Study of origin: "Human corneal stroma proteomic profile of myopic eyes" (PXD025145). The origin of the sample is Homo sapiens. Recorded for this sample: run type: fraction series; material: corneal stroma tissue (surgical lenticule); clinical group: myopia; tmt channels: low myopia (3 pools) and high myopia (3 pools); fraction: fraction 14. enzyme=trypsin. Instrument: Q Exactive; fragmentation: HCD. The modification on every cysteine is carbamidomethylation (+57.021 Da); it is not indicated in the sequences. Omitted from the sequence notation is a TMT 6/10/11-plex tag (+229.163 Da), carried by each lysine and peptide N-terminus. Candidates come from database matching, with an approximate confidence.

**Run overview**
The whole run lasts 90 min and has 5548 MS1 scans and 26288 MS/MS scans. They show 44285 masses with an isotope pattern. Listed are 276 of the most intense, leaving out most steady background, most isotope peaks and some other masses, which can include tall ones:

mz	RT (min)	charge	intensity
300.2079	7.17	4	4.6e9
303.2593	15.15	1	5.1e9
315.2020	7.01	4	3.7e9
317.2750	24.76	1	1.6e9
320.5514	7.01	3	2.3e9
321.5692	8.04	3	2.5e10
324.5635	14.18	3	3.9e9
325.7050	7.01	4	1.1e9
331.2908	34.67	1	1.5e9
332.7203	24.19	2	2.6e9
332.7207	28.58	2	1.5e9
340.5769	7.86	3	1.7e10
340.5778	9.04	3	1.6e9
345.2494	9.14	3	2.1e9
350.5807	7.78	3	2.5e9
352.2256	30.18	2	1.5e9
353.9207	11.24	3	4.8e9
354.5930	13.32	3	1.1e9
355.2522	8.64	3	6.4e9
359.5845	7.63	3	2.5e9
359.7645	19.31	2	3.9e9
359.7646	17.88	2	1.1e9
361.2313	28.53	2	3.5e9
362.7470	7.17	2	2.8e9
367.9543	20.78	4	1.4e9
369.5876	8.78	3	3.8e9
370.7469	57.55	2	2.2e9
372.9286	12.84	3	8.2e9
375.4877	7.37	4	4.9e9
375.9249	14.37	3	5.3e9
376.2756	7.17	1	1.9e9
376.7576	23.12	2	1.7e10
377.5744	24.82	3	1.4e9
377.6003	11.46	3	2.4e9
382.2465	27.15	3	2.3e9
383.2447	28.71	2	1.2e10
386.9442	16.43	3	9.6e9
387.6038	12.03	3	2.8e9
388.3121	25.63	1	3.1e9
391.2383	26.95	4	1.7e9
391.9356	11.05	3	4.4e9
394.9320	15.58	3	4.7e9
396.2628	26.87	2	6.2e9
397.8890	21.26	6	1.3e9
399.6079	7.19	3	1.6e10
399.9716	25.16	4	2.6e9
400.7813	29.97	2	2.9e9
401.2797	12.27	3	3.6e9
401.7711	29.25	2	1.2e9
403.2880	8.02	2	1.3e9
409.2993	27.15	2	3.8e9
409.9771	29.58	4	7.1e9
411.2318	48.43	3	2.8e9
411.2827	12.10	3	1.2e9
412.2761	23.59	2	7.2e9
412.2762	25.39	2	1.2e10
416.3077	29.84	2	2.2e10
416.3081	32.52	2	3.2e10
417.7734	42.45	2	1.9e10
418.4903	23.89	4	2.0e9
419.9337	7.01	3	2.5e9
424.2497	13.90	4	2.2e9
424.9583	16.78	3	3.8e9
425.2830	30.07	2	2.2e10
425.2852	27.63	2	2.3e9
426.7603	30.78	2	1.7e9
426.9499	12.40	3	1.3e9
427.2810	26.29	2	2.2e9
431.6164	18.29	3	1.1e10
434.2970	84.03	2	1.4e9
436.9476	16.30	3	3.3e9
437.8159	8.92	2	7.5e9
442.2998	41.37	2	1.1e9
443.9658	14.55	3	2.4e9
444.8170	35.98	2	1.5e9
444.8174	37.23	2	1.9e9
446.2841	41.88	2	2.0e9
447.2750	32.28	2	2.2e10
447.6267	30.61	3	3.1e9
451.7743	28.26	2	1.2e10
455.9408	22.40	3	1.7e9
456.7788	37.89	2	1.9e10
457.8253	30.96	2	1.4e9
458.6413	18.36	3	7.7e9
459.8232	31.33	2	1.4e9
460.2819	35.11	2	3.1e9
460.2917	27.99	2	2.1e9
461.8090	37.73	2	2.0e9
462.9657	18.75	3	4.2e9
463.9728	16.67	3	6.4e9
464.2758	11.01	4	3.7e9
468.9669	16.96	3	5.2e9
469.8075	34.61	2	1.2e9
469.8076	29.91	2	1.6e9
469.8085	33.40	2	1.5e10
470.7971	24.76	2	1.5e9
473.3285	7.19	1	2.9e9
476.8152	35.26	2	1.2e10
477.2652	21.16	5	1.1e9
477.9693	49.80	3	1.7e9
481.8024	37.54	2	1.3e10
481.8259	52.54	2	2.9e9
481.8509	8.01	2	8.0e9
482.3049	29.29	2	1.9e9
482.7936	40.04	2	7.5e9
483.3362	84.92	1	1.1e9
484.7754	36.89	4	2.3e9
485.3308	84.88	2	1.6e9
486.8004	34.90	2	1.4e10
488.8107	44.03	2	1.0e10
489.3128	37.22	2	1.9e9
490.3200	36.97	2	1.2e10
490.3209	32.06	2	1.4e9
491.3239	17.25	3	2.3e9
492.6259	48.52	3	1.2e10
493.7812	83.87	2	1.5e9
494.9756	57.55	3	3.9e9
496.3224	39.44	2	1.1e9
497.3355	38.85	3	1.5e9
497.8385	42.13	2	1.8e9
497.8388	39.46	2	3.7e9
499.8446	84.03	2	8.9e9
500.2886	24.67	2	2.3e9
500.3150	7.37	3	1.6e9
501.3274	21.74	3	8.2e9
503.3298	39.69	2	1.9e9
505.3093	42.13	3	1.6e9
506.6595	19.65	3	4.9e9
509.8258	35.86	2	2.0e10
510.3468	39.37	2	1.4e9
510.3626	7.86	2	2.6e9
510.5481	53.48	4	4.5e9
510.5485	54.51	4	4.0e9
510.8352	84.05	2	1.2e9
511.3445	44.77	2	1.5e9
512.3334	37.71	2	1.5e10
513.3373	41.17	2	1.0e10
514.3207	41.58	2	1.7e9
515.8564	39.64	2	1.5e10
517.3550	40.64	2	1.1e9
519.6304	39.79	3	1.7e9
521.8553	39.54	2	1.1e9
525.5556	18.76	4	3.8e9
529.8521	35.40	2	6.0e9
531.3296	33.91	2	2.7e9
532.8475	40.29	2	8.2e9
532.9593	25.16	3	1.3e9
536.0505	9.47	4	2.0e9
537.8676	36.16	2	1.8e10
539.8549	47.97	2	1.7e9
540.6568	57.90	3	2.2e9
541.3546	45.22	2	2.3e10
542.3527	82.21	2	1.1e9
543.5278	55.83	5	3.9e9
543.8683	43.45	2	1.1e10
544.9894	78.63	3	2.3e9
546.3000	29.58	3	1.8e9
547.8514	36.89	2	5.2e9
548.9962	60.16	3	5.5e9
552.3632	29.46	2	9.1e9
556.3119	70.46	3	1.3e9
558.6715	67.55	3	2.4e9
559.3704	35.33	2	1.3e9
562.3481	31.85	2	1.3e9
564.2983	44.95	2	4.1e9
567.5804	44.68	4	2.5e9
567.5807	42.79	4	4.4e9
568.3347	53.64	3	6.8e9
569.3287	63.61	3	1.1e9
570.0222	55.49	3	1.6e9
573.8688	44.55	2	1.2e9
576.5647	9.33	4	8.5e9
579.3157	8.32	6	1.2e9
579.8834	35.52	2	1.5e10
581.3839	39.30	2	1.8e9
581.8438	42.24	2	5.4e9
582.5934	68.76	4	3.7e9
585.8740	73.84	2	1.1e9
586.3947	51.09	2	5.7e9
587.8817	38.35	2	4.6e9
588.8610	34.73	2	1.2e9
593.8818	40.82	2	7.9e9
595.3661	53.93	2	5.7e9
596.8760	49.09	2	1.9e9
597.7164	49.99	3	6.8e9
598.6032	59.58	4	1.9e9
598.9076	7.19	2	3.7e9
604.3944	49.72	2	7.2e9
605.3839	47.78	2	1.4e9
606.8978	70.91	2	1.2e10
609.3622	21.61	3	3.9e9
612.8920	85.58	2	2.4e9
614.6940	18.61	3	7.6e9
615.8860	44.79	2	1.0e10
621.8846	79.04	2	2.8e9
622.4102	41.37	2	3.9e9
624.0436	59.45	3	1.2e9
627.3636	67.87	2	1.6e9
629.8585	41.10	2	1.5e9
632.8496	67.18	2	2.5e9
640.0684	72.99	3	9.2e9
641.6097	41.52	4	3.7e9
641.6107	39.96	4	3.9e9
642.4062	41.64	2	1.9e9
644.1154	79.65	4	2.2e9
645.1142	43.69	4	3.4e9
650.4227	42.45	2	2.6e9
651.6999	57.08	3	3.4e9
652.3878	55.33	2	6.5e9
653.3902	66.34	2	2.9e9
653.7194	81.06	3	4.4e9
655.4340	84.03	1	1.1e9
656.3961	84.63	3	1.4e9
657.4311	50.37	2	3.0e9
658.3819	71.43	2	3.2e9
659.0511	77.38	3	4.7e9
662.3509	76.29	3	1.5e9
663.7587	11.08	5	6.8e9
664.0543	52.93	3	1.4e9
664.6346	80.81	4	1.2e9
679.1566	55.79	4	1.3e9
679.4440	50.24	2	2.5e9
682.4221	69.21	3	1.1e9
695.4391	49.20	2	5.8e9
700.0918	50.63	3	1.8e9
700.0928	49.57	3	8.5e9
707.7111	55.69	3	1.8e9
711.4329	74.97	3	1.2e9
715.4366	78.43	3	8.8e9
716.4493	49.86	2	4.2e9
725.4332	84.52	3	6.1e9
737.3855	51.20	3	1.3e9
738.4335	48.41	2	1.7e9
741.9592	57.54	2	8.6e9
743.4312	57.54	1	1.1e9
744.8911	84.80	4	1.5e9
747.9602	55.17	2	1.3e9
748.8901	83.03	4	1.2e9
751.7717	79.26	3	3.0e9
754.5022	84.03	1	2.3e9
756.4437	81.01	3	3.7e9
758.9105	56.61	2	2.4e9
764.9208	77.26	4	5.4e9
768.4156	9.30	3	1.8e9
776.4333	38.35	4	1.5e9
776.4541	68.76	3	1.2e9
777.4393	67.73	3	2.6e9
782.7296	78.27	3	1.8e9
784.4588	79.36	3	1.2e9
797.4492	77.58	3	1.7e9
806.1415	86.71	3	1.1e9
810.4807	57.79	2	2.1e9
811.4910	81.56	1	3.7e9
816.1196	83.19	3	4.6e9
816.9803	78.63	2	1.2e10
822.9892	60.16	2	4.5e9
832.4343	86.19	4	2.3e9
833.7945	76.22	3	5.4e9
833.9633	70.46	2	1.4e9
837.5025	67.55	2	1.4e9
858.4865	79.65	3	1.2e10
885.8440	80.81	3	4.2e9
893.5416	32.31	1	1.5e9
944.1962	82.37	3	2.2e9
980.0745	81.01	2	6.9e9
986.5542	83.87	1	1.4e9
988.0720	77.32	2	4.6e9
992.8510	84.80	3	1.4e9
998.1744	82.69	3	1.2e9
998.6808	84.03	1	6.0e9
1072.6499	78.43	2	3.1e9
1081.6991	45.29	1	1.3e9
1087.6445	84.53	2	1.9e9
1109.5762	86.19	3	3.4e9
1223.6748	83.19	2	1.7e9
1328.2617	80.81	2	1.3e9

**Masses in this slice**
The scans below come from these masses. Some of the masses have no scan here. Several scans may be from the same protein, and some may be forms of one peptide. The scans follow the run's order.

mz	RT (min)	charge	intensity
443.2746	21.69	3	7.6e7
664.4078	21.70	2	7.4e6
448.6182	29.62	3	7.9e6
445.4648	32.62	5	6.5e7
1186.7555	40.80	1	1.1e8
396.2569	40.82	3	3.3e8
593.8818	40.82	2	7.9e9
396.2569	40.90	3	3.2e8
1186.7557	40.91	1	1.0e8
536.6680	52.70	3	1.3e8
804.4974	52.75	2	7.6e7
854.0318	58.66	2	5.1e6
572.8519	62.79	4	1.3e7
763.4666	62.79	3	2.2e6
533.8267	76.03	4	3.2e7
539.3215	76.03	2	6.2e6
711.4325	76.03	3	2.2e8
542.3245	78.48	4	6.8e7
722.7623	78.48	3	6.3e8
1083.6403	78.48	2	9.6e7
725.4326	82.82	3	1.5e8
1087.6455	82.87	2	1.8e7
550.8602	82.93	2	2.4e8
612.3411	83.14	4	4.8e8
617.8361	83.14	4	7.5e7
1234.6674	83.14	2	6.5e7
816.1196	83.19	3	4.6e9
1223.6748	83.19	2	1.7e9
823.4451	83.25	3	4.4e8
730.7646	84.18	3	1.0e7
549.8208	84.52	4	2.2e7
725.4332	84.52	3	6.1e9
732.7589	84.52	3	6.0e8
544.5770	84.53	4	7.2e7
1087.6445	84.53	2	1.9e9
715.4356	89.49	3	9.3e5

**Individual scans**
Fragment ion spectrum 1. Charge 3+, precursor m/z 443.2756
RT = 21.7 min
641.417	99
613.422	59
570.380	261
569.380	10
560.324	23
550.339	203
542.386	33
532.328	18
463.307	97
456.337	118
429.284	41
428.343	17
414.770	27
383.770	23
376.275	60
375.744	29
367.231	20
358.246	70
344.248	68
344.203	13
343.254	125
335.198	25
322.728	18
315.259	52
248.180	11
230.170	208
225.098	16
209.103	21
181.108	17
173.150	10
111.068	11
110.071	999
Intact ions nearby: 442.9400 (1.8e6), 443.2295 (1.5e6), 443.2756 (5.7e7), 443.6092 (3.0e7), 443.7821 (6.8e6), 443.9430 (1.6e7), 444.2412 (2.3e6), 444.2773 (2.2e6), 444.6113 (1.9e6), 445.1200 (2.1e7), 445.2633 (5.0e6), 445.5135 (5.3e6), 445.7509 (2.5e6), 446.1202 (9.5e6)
Assignments:
ion	m/z
H immonium	110.07
internal-AH-28	181.11
internal-AH	209.10
internal-HS	225.10
whole tag	230.17
a1	315.26
y4-18(2+)	335.20
b1	343.25
y4(2+)	344.20
y1	376.28
a2	428.34
b2	456.34
y2	463.31
y3-18	532.33
a3	542.39
y3	550.34
b3	570.38
a4	613.42
b4	641.42
Peptide call: LLNAHSSK
Match probability: 99%

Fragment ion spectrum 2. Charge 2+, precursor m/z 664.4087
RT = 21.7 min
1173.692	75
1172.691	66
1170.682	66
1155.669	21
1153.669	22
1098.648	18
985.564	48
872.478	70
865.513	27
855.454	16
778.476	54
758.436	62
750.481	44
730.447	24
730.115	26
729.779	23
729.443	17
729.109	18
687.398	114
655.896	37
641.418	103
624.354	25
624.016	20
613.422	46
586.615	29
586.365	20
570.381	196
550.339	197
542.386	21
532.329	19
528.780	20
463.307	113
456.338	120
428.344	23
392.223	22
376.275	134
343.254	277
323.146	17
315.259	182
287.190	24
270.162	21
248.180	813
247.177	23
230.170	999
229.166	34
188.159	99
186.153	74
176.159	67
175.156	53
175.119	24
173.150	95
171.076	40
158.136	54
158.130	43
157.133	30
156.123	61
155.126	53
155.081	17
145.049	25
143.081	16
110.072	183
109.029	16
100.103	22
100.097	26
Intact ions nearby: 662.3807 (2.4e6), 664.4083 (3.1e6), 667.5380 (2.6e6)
The same neutral mass as scan 1, at another charge and at about the same time. Recurring here: scan 1's b1, b2, b3, b4, y1, y2 and y3.
Assignments:
ion	m/z
H immonium	110.07
whole tag	230.17
a1	315.26
internal-NAH	323.15
b1	343.25
y1	376.28
a2	428.34
b2	456.34
y2	463.31
y3-18	532.33
a3	542.39
y3	550.34
b3	570.38
a4	613.42
b4	641.42
precursor-17(2+)	655.90
y4	687.40
a5	750.48
y5	758.44
b5	778.48
y6-17	855.45
b6	865.51
y6	872.48
y7	985.56
Peptide call: LLNAHSSK
Match probability: 99%

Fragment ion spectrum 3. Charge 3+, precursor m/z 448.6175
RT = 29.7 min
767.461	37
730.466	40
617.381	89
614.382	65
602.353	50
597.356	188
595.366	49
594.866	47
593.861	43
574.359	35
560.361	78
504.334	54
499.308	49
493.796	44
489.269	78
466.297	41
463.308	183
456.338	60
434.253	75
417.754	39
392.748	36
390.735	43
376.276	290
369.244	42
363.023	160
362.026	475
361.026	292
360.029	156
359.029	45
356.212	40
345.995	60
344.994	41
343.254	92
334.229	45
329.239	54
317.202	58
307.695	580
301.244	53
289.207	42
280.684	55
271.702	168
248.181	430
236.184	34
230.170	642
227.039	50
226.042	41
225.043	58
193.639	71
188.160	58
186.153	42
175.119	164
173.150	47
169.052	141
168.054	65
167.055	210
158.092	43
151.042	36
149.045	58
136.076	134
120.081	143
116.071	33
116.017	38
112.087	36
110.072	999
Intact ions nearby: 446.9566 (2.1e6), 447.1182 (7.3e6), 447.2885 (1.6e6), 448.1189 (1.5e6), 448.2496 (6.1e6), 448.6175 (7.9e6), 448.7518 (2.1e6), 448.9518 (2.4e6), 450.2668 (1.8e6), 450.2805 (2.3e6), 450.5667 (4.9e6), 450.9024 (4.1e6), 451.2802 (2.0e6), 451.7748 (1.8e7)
Assignments:
ion	m/z
R-17 immonium	112.09
b1(2+)	193.64
whole tag	230.17
y3(2+)	280.68
b3(2+)	307.70
y1	376.28
b5(2+)	392.75
y2	463.31
y3	560.36
b3-17	597.36
b3	614.38
y4	617.38
y5	730.47
b5-17	767.46
Peptide call: RLN(+0.98)IGPSK
Match probability: 98%

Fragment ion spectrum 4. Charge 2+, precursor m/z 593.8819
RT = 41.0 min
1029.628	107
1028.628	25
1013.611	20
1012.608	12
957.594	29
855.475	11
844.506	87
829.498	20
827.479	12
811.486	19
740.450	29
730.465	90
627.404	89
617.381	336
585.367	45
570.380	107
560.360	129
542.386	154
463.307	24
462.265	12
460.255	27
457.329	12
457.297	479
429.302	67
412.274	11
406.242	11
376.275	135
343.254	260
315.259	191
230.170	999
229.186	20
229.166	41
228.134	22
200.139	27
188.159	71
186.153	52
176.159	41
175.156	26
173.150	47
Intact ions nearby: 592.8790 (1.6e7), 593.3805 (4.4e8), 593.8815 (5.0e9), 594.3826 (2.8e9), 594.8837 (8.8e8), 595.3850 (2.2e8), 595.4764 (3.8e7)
Compared with scan 3, the neutral mass is about 157.08 Da lighter. The peaks in common include scan 3's y1, y2, y3, y4 and y5. Moved by the same mass: that scan's b3 to 457.30 (b2 here).
Assignments:
ion	m/z
internal-NI-28	200.14
internal-NI	228.13
whole tag	230.17
a1	315.26
b1	343.25
y1	376.28
a2	429.30
b2	457.30
y2	463.31
a3	542.39
y3	560.36
b3	570.38
precursor-17(2+)	585.37
y4	617.38
b4	627.40
y5	730.47
b6	811.49
y6-17	827.48
y6	844.51
Peptide call: LNIGPSK
Match probability: 99%

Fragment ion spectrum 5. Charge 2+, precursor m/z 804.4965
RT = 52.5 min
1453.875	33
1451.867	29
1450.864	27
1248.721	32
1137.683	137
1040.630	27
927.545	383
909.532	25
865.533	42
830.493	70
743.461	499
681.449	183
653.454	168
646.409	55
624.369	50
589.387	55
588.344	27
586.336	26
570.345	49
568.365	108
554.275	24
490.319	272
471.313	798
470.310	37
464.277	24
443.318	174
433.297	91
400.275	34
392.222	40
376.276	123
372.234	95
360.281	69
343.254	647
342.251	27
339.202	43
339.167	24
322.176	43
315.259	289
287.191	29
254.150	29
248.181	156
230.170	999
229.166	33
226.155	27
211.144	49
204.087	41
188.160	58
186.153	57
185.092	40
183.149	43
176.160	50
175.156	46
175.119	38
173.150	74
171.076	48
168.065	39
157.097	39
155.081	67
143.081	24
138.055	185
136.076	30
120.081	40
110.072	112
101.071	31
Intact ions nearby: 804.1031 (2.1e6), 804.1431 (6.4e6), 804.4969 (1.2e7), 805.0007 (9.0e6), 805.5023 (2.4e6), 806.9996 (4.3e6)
Assignments:
ion	m/z
Q immonium	101.07
internal-PG	155.08
internal-GV	157.10
internal-PL-28	183.15
internal-PS	185.09
internal-PL	211.14
whole tag	230.17
internal-PGV	254.15
a1	315.26
internal-PSPG	339.17
internal-QPL	339.20
b1	343.25
y6(2+)	372.23
y1	376.28
y2	433.30
a2	443.32
y8(2+)	464.28
b2	471.31
y3	490.32
b3	568.37
y4	589.39
y11-18(2+)	624.37
y5	646.41
a4	653.45
b4	681.45
y6	743.46
y7	830.49
b6	865.53
y8-18	909.53
y8	927.55
y9	1040.63
y10	1137.68
y11-17	1248.72
Peptide call: LQPLPSPGVGGK
Match probability: 99%

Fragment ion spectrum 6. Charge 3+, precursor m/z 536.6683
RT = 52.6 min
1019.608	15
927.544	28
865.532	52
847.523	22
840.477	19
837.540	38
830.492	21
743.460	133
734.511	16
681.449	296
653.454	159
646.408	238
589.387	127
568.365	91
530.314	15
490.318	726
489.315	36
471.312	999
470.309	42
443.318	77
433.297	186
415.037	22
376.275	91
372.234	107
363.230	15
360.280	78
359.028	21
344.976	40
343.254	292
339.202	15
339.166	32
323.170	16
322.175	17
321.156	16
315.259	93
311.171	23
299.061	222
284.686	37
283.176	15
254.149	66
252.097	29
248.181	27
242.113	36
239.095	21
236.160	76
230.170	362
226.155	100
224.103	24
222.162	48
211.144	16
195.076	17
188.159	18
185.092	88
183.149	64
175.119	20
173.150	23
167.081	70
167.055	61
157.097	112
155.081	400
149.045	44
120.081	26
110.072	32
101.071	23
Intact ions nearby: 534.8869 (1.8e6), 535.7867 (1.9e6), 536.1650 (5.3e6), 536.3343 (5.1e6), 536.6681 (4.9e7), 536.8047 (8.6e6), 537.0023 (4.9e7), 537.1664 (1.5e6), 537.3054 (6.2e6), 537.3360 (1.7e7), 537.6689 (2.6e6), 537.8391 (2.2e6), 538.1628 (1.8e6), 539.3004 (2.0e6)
The same neutral mass as scan 5, in a different charge state and at about the same time. Shared peaks include that scan's y2, y3, y4, y5, y6, y6(2+), y7 and y8.
Assignments:
ion	m/z
Q immonium	101.07
internal-PG	155.08
internal-GV	157.10
internal-PS-18	167.08
internal-PL-28	183.15
internal-PS	185.09
internal-PL	211.14
internal-SPG-18	224.10
whole tag	230.17
internal-SPG	242.11
internal-PGV	254.15
internal-PGVG	311.17
a1	315.26
internal-PSPG	339.17
internal-QPL	339.20
b1	343.25
y6(2+)	372.23
y1	376.28
y2	433.30
a2	443.32
b2	471.31
y3	490.32
b3	568.37
y4	589.39
y5	646.41
a4	653.45
b4	681.45
y6	743.46
y7	830.49
a6	837.54
b6-18	847.52
b6	865.53
y8	927.54
b8	1019.61
Peptide call: LQPLPSPGVGGK
Match probability: 99%

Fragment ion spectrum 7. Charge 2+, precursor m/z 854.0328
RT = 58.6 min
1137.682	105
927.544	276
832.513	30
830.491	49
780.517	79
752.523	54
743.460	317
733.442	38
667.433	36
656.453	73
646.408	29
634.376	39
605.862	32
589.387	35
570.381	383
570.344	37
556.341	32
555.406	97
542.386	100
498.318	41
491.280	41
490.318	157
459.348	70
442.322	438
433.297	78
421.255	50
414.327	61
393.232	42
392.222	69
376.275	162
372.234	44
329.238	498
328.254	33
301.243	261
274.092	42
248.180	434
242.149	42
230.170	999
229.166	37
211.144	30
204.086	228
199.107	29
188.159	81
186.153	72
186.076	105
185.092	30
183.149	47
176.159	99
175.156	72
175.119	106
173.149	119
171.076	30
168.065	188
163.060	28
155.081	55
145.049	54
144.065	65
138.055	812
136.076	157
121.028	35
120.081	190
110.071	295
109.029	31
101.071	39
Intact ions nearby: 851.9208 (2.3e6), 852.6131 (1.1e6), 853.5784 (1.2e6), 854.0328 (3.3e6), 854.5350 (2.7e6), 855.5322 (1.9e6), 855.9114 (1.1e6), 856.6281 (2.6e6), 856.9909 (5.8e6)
Compared with scan 6, the neutral mass is about 99.07 Da heavier. The peaks in common include that scan's y2, y3, y4, y5, y6, y6(2+), y7 and y8. Moved by the same mass: that scan's b1 to 442.32 (b2 here), b2 to 570.38 (b3 here), b3 to 667.43 (b4 here), b4 to 780.52 (b5 here).
Assignments:
ion	m/z
Q immonium	101.07
whole tag	230.17
a1	301.24
b1	329.24
y6(2+)	372.23
y1	376.28
a2	414.33
y2	433.30
b2	442.32
y3	490.32
a3	542.39
b3	570.38
y4	589.39
y5	646.41
b4	667.43
y6	743.46
a5	752.52
b5	780.52
y7	830.49
y8	927.54
y10	1137.68
Peptide call: VLQPLPSPGVGGK
Match probability: 99%

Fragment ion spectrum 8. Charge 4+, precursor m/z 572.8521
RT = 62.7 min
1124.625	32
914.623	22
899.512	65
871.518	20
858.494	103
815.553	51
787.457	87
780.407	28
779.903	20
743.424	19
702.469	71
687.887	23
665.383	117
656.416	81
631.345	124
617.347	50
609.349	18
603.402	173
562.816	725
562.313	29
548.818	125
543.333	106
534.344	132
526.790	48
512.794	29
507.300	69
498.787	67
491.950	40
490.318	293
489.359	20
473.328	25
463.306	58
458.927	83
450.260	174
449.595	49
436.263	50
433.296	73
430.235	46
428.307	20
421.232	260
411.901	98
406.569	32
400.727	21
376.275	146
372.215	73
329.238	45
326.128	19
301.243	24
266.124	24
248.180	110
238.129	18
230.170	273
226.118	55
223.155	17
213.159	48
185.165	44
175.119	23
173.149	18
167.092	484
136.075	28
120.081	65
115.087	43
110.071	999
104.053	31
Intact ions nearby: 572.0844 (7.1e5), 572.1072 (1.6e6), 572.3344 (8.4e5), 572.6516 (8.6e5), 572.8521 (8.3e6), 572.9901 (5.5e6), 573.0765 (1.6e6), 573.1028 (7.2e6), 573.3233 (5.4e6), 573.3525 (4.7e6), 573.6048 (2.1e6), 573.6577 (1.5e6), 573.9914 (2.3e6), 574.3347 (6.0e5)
Assignments:
ion	m/z
H immonium	110.07
internal-LV-28	185.17
internal-LV	213.16
internal-PQ	226.12
whole tag	230.17
internal-QH-28	238.13
internal-QH	266.12
b4(2+)	372.22
y1	376.28
b5(2+)	400.73
b9(3+)	421.23
y2	433.30
b6(2+)	450.26
b10(3+)	458.93
y3	490.32
b11(3+)	491.95
b7(2+)	498.79
b8(2+)	562.82
y4	603.40
b9(2+)	631.35
b10(2+)	687.89
y5	702.47
b4	743.42
y6	815.55
a6	871.52
b6	899.51
y7	914.62
b8	1124.63
Peptide call: RIEDGVPQHLVLVLGGK
Match probability: 99%

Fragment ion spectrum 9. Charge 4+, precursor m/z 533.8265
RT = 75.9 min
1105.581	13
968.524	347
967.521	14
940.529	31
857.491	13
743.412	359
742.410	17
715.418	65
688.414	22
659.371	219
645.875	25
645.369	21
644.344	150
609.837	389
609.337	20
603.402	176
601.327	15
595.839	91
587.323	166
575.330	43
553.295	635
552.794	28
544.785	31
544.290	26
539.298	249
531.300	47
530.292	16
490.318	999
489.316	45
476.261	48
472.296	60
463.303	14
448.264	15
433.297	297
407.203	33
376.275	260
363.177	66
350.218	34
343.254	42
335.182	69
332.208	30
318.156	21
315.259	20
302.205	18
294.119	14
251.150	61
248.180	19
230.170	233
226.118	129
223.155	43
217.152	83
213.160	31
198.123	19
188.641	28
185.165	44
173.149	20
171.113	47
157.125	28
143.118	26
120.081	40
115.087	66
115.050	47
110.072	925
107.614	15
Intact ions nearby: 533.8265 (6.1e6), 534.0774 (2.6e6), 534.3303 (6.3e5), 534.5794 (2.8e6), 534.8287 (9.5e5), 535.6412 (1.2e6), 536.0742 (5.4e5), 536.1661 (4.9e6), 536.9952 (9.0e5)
Against scan 8, this peptide measures about 156.10 Da lighter. Shared peaks include that scan's y1, y2, y3 and y4. Moved by the same mass, divided by the ion's charge: that scan's b4 to 587.32 (b3 here), b6 to 743.41 (b5 here), b8 to 968.52 (b7 here), b9(2+) to 553.30 (b8(2+) here), b10(2+) to 609.84 (b9(2+) here).
Assignments:
ion	m/z
H immonium	110.07
internal-GG	115.05
internal-LG-28	143.12
internal-LG	171.11
internal-LV-28	185.17
y1(2+)	188.64
internal-PQ-28	198.12
internal-LV	213.16
y2(2+)	217.15
internal-HL-28	223.16
internal-PQ	226.12
whole tag	230.17
internal-HL	251.15
y4(2+)	302.21
a1	315.26
b1	343.25
internal-HLV	350.22
internal-PQH	363.18
y1	376.28
y2	433.30
y15(4+)	448.26
internal-HLVL	463.30
b2	472.30
internal-PQHL	476.26
y3	490.32
b8-18(2+)	544.29
b8-17(2+)	544.79
b8(2+)	553.30
internal-PQHLV	575.33
b3	587.32
b9-17(2+)	601.33
y4	603.40
b9(2+)	609.84
b4	644.34
b10(2+)	659.37
internal-PQHLVL	688.41
a5	715.42
b5	743.41
a7	940.53
b7	968.52
b8	1105.58
Peptide call: IEDGVPQHLVLVLGGK
Match probability: 99%

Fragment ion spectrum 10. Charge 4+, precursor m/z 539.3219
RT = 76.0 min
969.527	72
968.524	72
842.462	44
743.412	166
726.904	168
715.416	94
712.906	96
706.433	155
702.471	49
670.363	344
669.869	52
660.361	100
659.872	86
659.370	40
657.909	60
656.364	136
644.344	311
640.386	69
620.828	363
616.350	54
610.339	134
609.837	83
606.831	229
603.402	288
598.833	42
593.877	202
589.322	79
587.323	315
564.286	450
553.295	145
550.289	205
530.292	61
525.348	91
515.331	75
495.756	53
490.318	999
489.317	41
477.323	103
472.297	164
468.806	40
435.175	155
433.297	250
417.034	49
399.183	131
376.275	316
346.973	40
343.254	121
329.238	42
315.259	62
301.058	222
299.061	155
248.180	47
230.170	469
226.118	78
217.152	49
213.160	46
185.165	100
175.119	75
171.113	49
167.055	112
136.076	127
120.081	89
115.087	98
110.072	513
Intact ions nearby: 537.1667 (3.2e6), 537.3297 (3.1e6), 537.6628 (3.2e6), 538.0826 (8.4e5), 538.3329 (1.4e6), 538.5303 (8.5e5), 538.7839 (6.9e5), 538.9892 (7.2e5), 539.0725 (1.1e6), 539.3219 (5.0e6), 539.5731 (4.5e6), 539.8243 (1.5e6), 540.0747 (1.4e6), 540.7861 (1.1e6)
Assignments: no assignments
Peptide call: no reliable match

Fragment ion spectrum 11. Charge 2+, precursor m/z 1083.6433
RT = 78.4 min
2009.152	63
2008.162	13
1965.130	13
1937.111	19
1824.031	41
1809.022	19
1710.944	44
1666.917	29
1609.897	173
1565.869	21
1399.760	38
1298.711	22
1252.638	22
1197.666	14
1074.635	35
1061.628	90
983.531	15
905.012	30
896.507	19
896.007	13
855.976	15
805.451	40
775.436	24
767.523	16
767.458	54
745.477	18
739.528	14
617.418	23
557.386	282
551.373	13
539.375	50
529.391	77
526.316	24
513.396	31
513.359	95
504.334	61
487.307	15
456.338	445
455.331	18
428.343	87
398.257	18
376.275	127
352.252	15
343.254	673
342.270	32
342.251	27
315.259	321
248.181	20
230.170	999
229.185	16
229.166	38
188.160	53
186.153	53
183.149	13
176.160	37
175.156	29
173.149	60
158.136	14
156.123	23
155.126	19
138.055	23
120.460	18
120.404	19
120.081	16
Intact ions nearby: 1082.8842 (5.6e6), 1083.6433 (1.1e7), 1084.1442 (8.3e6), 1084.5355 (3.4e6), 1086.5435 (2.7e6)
Assignments:
ion	m/z
whole tag	230.17
a1	315.26
b1	343.25
y1	376.28
a2	428.34
b2	456.34
y2-17	487.31
y2	504.33
a3	529.39
b3-18	539.38
b3	557.39
y3	617.42
a5	739.53
y4	745.48
b5	767.52
y12(2+)	805.45
y13(2+)	855.98
y5	896.51
y6	983.53
precursor-18(2+)	1074.64
y8	1197.67
y9	1298.71
y10	1399.76
y12	1609.90
y13	1710.94
y14	1824.03
Peptide call: LLTPITTLTSEQIQK + a sodium ion in place of a proton (+21.982 Da) (site open)
Match probability: 90%

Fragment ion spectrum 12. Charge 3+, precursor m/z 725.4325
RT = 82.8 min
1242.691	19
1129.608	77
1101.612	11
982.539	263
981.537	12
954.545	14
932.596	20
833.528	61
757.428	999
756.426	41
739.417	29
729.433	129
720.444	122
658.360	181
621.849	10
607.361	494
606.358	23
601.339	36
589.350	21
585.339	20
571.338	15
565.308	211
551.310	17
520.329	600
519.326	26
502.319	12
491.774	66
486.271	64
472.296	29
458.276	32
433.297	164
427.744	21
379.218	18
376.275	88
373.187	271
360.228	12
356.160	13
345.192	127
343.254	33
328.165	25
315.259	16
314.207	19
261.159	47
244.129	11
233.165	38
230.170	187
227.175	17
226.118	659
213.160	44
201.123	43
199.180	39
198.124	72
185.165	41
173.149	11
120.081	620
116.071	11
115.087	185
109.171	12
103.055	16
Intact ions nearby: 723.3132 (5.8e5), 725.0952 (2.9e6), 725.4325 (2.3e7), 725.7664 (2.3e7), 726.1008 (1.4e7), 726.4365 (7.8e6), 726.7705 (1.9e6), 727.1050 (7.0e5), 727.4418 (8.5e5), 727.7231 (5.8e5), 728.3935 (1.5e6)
Assignments:
ion	m/z
F immonium	120.08
internal-LV-28	185.17
internal-PQ-28	198.12
internal-LI-28	199.18
internal-IS	201.12
internal-LV	213.16
internal-PQ	226.12
internal-LI	227.18
whole tag	230.17
internal-FL-28	233.17
internal-FL	261.16
internal-LIS	314.21
a1	315.26
b1	343.25
internal-FLV	360.23
internal-PQF	373.19
y1	376.28
y2	433.30
b2	472.30
internal-PQFL	486.27
y3-18	502.32
y3	520.33
internal-PQFLV	585.34
y4-18	589.35
b3	601.34
y4	607.36
b4	658.36
y5	720.44
a5	729.43
b5-18	739.42
b5	757.43
y6	833.53
y7	932.60
a7	954.55
b7	982.54
a8	1101.61
b8	1129.61
b9	1242.69
Peptide call: IEEGVPQFLVLISSGK
Match probability: 99%

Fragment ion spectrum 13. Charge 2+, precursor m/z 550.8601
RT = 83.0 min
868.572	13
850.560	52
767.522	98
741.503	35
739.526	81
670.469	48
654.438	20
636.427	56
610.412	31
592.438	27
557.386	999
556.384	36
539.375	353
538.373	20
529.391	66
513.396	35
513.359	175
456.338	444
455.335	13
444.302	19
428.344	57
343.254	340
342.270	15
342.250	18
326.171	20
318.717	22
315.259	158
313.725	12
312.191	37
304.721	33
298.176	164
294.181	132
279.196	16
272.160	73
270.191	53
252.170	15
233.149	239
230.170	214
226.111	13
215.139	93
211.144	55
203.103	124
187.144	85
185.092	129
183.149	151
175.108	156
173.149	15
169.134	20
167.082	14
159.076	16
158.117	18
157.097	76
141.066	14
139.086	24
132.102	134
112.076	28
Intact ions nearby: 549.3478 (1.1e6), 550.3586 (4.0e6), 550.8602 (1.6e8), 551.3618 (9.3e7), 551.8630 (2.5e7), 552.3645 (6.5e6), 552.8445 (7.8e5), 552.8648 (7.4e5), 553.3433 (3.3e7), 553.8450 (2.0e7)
Compared with scan 11, this peptide measures about 1065.57 Da lighter. Shared peaks include that scan's b1, b2, b3 and b5. Shifted by that mass: scan 11's y8 to 132.10 (y1 here), y9 to 233.15 (y2 here).
Assignments:
ion	m/z
y1	132.10
internal-TT-28	175.11
internal-PI-28	183.15
internal-TT-18	185.09
internal-TT	203.10
internal-PI	211.14
y2-18	215.14
whole tag	230.17
y2	233.15
internal-LTP-18	294.18
internal-LTP	312.19
a1	315.26
b1	343.25
a2	428.34
b2	456.34
a3	529.39
b3-18	539.38
b3	557.39
b4-18	636.43
b4	654.44
a5	739.53
b5	767.52
b6-18	850.56
b6	868.57
Peptide call: LLTPITTL
Match probability: 99%

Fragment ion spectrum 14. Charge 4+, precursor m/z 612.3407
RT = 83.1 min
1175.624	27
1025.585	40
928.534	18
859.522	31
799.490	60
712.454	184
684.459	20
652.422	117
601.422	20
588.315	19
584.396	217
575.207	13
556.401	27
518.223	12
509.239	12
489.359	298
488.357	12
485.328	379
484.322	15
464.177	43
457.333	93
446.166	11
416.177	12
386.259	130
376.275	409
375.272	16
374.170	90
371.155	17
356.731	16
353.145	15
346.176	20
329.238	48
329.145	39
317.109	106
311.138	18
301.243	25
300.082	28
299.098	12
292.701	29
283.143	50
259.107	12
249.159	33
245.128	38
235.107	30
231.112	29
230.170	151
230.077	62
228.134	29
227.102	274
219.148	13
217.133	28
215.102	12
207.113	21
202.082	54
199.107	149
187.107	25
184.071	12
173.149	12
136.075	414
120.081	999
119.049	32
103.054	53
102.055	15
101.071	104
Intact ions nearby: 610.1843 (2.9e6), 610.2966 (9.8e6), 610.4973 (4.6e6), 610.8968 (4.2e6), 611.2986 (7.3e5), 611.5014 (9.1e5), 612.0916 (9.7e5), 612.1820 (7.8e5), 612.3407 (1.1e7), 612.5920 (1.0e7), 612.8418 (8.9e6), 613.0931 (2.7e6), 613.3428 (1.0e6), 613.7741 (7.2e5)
Assignments:
ion	m/z
Q immonium	101.07
E immonium	102.06
F immonium	120.08
Y immonium	136.08
internal-SN-18	184.07
internal-DV-28	187.11
internal-PE-28	199.11
internal-SN	202.08
internal-FS-28	207.11
internal-DV	215.10
internal-FP-28	217.13
internal-PE	227.10
internal-VQ	228.13
internal-ND	230.08
whole tag	230.17
internal-FS	235.11
internal-FP	245.13
internal-FY-28	283.14
internal-SND-18	299.10
a1	301.24
internal-FY	311.14
internal-SND	317.11
internal-NDV	329.15
b1	329.24
internal-FPE	374.17
y1	376.28
b2	386.26
internal-SNDV	416.18
a3	457.33
internal-FSND	464.18
b3	485.33
y2	489.36
a4	556.40
b4	584.40
y3	652.42
a5	684.46
b5	712.45
y4	799.49
b6	859.52
y5	928.53
y6	1025.59
b9	1175.62
Peptide call: VGVVQFSNDVFPEFYLK
Match probability: 99%

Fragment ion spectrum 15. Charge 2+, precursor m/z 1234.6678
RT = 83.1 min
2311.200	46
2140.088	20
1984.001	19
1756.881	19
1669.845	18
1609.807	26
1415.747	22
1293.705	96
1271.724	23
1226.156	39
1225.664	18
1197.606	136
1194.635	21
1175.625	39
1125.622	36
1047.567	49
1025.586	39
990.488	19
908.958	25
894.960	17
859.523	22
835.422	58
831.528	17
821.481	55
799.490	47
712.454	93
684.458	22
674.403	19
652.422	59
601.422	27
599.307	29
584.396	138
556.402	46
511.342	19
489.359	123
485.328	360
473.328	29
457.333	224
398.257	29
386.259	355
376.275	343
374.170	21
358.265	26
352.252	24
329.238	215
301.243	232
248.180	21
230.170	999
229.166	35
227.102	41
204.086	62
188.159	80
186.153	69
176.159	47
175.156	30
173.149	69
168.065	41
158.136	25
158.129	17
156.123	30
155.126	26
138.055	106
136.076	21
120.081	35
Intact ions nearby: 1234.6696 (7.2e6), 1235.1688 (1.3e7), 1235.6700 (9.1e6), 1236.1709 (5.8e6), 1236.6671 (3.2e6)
Compared with scan 14, the neutral mass is about 21.99 Da heavier. Recurring here: scan 14's b4, b5, b6, y1, y2, y3, y4 and y6. Shifted by that mass: that scan's b9 to 1197.61.
Assignments:
ion	m/z
F immonium	120.08
Y immonium	136.08
internal-PE	227.10
whole tag	230.17
a1	301.24
b1	329.24
a2	358.27
internal-FPE	374.17
y1	376.28
b2	386.26
a3	457.33
b3	485.33
y2	489.36
a4	556.40
b4	584.40
y3	652.42
a5	684.46
b5	712.45
y4	799.49
a6	831.53
b6	859.52
y6	1025.59
b9	1197.61
precursor-18(2+)	1225.66
precursor-17(2+)	1226.16
y8	1271.72
y11	1609.81
b13	1669.85
y12	1756.88
y14	1984.00
y16	2140.09
Peptide call: VGVVQFSNDVFPEFYLK and a sodium ion in place of a proton (+21.982 Da), position not fixed by the fragments
Match probability: 90%

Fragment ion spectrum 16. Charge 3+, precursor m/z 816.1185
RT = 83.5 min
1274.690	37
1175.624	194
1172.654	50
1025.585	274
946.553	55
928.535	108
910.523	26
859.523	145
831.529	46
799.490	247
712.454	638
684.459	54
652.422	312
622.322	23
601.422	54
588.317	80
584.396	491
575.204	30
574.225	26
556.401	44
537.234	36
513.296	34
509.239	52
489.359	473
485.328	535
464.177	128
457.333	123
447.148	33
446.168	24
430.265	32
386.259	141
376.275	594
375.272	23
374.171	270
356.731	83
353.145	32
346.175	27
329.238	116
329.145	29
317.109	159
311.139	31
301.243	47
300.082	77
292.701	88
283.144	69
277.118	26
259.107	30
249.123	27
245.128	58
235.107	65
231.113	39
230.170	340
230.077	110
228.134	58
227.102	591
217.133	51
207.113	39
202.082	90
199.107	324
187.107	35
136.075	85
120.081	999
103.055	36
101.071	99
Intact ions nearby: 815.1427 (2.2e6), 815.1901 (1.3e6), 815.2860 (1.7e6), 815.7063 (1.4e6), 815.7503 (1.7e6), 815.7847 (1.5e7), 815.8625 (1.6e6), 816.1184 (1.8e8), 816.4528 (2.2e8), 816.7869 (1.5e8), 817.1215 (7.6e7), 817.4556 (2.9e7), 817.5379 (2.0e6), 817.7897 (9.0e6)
The same neutral mass as scan 14, in a different charge state and at about the same time. The peaks in common include scan 14's b6, b9, y1, y2, y3, y4, y5 and y6.
Assignments:
ion	m/z
Q immonium	101.07
F immonium	120.08
Y immonium	136.08
internal-PE-28	199.11
internal-SN	202.08
internal-FS-28	207.11
internal-FP-28	217.13
internal-PE	227.10
internal-VQ	228.13
internal-ND	230.08
whole tag	230.17
internal-FS	235.11
internal-FP	245.13
internal-EF-28	249.12
internal-EF-18	259.11
internal-EF	277.12
internal-FY-28	283.14
a1	301.24
internal-FY	311.14
internal-SND	317.11
internal-NDV	329.15
b1	329.24
internal-FPE	374.17
y1	376.28
b2	386.26
a3	457.33
internal-FSND	464.18
b3	485.33
y2	489.36
y6(2+)	513.30
internal-PEFY	537.23
a4	556.40
b4	584.40
y3	652.42
a5	684.46
b5	712.45
y4	799.49
a6	831.53
b6	859.52
y5-18	910.52
y5	928.54
b7	946.55
y6	1025.59
y7	1172.65
b9	1175.62
b10	1274.69
Peptide call: VGVVQFSNDVFPEFYLK
Match probability: 99%

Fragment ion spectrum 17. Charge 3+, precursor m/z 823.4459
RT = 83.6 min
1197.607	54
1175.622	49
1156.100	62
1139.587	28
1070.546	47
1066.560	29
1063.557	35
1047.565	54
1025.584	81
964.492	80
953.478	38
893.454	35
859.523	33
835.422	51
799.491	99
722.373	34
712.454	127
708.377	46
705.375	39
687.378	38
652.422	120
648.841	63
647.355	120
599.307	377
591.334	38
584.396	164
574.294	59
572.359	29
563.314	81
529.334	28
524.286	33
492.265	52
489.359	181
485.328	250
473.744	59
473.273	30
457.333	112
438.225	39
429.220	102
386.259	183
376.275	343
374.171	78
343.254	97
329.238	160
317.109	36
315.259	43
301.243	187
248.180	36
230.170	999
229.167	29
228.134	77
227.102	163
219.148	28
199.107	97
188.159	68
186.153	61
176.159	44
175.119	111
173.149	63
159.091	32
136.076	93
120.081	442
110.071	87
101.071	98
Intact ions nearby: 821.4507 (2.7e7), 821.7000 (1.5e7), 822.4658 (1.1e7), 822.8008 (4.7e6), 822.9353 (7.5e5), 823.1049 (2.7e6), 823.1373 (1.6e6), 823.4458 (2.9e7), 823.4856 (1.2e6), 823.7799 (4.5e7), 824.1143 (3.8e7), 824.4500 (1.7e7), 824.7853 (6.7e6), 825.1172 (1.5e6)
Same neutral mass and time as scan 15, whose b4, b5, b6, b9, y2, y3, y4 and y6 recur. So this is probably the same peptide, although on its own this scan gives no match.
Assignments: no assignments
Peptide call: no reliable match

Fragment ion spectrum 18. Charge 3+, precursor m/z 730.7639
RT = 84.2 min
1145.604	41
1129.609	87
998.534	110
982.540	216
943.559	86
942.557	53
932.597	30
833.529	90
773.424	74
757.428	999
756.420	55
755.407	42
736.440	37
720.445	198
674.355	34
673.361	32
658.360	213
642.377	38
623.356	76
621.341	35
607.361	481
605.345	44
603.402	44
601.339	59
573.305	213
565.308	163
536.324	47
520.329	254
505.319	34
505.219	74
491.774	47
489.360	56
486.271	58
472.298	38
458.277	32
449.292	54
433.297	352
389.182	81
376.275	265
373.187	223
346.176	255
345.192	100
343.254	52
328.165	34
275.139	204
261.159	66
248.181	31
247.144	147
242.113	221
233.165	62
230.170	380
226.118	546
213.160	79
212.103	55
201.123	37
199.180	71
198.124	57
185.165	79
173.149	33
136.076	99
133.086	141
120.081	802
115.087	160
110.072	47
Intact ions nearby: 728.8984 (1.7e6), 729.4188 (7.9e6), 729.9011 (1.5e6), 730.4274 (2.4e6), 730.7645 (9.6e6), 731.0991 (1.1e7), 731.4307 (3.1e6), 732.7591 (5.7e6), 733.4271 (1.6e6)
Assignments:
ion	m/z
F immonium	120.08
internal-LV-28	185.17
internal-IS	201.12
internal-LV	213.16
whole tag	230.17
internal-FL-28	233.17
internal-P(+15.99)Q	242.11
internal-FL	261.16
b1	343.25
y1	376.28
internal-P(+15.99)QF	389.18
y2	433.30
b2	472.30
y3	520.33
b3	601.34
y4	607.36
b4	658.36
y5	720.45
b5	757.43
y6	833.53
y7	932.60
b7	998.53
b8	1145.60
Peptide call: IEEGVP(+15.99)QFLVLISSGK
Match probability: 40%

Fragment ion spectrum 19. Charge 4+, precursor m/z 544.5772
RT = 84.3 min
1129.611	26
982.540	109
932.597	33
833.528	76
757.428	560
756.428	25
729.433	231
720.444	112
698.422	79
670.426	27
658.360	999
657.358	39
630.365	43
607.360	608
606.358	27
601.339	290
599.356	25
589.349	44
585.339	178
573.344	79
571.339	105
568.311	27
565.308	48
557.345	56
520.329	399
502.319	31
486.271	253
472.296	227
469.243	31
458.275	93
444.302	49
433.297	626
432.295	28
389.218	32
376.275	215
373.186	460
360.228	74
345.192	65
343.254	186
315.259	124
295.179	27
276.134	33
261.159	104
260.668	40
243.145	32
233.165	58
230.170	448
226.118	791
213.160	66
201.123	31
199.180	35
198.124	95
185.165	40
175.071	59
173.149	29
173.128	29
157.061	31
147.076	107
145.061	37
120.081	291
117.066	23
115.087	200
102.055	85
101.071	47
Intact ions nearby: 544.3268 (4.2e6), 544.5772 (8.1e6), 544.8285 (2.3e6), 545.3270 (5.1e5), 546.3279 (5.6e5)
Assignments:
ion	m/z
Q immonium	101.07
E immonium	102.06
internal-SG-28	117.07
F immonium	120.08
internal-SG	145.06
internal-SS-28	147.08
internal-SS-18	157.06
internal-IS-28	173.13
internal-SS	175.07
internal-LV-28	185.17
internal-PQ-28	198.12
internal-IS	201.12
internal-LV	213.16
internal-PQ	226.12
whole tag	230.17
internal-FL-28	233.17
y3(2+)	260.67
internal-FL	261.16
internal-QF	276.13
y4-18(2+)	295.18
a1	315.26
b1	343.25
internal-FLV	360.23
internal-PQF	373.19
y1	376.28
internal-QFL	389.22
y2	433.30
a2	444.30
b2	472.30
internal-PQFL	486.27
y3-18	502.32
y3	520.33
a3	573.34
internal-PQFLV	585.34
y4-18	589.35
b3	601.34
y4	607.36
a4	630.37
b4	658.36
internal-PQFLVL	698.42
y5	720.44
a5	729.43
b5	757.43
y6	833.53
y7	932.60
b7	982.54
b8	1129.61
Peptide call: IEEGVPQFLVLISSGK picked at isotope +1
Match probability: 99%

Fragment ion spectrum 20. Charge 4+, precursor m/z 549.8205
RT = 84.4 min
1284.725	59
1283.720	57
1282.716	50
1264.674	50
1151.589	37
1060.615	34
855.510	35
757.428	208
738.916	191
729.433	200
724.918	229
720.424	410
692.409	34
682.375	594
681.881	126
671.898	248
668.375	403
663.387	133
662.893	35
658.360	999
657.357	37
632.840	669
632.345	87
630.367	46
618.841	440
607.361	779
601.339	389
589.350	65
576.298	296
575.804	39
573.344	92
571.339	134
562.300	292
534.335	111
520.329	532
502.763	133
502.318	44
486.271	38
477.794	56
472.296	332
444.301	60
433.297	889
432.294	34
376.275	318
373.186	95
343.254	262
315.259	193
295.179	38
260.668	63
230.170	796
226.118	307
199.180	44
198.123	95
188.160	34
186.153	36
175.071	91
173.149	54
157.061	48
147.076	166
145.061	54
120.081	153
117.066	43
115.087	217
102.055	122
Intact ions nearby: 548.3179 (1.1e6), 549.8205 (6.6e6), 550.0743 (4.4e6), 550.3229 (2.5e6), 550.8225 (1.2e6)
Assignments: no assignments
Peptide call: no confident match

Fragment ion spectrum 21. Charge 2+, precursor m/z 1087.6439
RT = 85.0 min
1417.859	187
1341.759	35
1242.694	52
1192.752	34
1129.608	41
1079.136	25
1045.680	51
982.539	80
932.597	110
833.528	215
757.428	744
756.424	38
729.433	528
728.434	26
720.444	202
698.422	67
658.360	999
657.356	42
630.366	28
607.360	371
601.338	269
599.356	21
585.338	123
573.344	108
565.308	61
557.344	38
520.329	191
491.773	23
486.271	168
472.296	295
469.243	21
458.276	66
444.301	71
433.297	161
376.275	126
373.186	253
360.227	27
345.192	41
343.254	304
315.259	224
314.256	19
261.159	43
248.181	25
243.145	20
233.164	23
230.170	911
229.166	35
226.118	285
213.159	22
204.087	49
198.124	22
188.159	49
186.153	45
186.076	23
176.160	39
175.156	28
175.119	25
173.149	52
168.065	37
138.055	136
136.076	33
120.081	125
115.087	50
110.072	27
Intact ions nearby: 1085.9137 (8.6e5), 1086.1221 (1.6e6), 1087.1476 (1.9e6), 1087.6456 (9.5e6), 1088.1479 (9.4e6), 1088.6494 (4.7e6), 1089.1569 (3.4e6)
The same neutral mass as scan 12, at another charge, but 2 min later. Shared peaks include that scan's b9, y1, y2, y3, y4, y5, y6 and y7.
Assignments:
ion	m/z
F immonium	120.08
internal-PQ-28	198.12
internal-LV	213.16
internal-PQ	226.12
whole tag	230.17
internal-FL-28	233.16
internal-FL	261.16
a1	315.26
b1	343.25
internal-FLV	360.23
internal-PQF	373.19
y1	376.28
y2	433.30
a2	444.30
b2	472.30
internal-PQFL	486.27
y3	520.33
a3	573.34
internal-PQFLV	585.34
b3	601.34
y4	607.36
a4	630.37
b4	658.36
internal-PQFLVL	698.42
y5	720.44
a5	729.43
b5	757.43
y6	833.53
y7	932.60
b7	982.54
y8	1045.68
precursor-17(2+)	1079.14
b8	1129.61
y9	1192.75
b9	1242.69
b10	1341.76
y11	1417.86
Peptide call: IEEGVPQFLVLISSGK
Match probability: 99%

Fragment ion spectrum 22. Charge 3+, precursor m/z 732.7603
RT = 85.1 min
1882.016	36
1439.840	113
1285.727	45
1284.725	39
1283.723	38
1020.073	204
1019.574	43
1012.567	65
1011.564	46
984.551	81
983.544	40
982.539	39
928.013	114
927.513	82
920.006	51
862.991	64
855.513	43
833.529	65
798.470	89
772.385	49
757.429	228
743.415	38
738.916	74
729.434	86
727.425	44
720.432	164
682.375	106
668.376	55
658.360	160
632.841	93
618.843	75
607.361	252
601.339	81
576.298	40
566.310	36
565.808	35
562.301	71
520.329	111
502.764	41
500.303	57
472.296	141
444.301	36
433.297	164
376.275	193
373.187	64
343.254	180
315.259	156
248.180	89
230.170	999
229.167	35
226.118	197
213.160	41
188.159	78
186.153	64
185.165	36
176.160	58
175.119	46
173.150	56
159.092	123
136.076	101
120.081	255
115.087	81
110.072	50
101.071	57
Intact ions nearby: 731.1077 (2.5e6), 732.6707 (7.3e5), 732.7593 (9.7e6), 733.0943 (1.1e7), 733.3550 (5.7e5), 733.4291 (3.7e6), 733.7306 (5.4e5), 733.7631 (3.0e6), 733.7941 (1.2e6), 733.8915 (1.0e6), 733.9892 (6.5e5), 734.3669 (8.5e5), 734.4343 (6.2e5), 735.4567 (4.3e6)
Assignments: no assignments
Peptide call: none found

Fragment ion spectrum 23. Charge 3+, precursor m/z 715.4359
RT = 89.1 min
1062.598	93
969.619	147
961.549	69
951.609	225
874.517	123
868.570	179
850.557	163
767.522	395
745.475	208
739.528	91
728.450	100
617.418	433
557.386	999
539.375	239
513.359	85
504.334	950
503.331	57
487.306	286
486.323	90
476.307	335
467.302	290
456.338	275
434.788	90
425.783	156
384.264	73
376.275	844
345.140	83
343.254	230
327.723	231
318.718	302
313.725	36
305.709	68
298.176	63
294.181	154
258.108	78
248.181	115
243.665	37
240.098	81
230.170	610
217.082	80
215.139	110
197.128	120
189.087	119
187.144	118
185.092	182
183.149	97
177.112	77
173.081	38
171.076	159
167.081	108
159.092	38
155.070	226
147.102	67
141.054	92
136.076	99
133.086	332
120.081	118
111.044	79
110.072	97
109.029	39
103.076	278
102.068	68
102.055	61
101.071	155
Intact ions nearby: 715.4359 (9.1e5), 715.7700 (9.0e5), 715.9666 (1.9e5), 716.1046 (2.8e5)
Relative to scan 11, this peptide measures about 21.99 Da lighter. The peaks in common include scan 11's b1, b2, b3, b5, y1, y2, y3 and y4. Shifted by that mass: scan 11's y5 to 874.52, y6 to 961.55.
Assignments:
ion	m/z
Q immonium	101.07
E immonium	102.06
internal-TS-18	171.08
internal-LT-28	187.14
internal-TS	189.09
internal-LT-18	197.13
internal-LT	215.14
internal-SE	217.08
whole tag	230.17
internal-EQ-18	240.10
internal-EQ	258.11
b1	343.25
internal-SEQ	345.14
y1	376.28
b2	456.34
y2-18	486.32
y2-17	487.31
y2	504.33
b3-18	539.38
b3	557.39
y3	617.42
y4-17	728.45
a5	739.53
y4	745.48
b5	767.52
b6-18	850.56
b6	868.57
y5	874.52
b7-18	951.61
y6	961.55
b7	969.62
y7	1062.60
Peptide call: LLTPITTLTSEQIQK
Match probability: 99%

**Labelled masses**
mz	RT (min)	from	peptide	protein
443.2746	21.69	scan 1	LLNAHSSK	COL6A3
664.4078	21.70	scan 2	LLNAHSSK	COL6A3
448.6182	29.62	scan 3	RLN(+0.98)IGPSK	COL6A3
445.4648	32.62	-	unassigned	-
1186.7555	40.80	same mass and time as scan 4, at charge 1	LNIGPSK	COL6A3
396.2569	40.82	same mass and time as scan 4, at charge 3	LNIGPSK	COL6A3
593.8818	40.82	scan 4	LNIGPSK	COL6A3
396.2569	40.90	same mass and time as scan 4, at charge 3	LNIGPSK	COL6A3
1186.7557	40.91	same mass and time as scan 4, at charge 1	LNIGPSK	COL6A3
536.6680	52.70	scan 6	LQPLPSPGVGGK	COL6A3
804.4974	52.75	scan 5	LQPLPSPGVGGK	COL6A3
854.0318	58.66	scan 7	VLQPLPSPGVGGK	COL6A3
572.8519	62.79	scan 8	RIEDGVPQHLVLVLGGK	COL6A3
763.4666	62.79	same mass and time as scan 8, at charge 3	RIEDGVPQHLVLVLGGK	COL6A3
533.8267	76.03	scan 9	IEDGVPQHLVLVLGGK	COL6A3
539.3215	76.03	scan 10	unassigned	-
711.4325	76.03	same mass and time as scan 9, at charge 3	IEDGVPQHLVLVLGGK	COL6A3
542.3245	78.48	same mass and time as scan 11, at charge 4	LLTPITTLTSEQIQK plus a sodium ion in place of a proton (+21.982 Da), site not determined	COL6A3
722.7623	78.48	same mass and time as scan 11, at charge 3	LLTPITTLTSEQIQK with a sodium ion in place of a proton (+21.982 Da); the site is not settled	COL6A3
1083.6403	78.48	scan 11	LLTPITTLTSEQIQK plus a sodium ion in place of a proton (+21.982 Da), site not determined	COL6A3
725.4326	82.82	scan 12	IEEGVPQFLVLISSGK	COL6A3
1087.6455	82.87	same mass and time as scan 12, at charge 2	IEEGVPQFLVLISSGK	COL6A3
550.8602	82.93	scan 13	LLTPITTL	COL6A3
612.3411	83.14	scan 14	VGVVQFSNDVFPEFYLK	COL6A3
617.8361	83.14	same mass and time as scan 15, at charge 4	VGVVQFSNDVFPEFYLK plus a sodium ion in place of a proton (+21.982 Da), site not determined	COL6A3
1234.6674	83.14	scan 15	VGVVQFSNDVFPEFYLK with a sodium ion in place of a proton (+21.982 Da) (unlocalised)	COL6A3
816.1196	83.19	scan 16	VGVVQFSNDVFPEFYLK	COL6A3
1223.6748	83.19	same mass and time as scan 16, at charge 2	VGVVQFSNDVFPEFYLK	COL6A3
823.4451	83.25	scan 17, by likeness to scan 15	VGVVQFSNDVFPEFYLK with a sodium ion in place of a proton (+21.982 Da) (unlocalised)	COL6A3
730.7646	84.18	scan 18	IEEGVP(+15.99)QFLVLISSGK (only a guess)	COL6A3, if the peptide is right
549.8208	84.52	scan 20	unassigned	-
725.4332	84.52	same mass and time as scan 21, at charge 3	IEEGVPQFLVLISSGK	COL6A3
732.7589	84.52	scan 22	unassigned	-
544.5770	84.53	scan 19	IEEGVPQFLVLISSGK picked at isotope +1	COL6A3
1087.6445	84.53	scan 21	IEEGVPQFLVLISSGK	COL6A3
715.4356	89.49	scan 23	LLTPITTLTSEQIQK	COL6A3

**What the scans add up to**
- Scans 1, 2, 3, 4, 5, 6, 7, 8, 9, 11, 12, 13, 14, 15, 16, 19, 21 and 23: 11 peptides of Collagen alpha-3(VI) chain (COL6A3, P12111). These scans cover residues 1219-1231, 1285-1292, 1332-1347, 1404-1418, 1465-1472, 1475-1491 and 1535-1551 of its 3177 residues. Scan 18 may belong here too.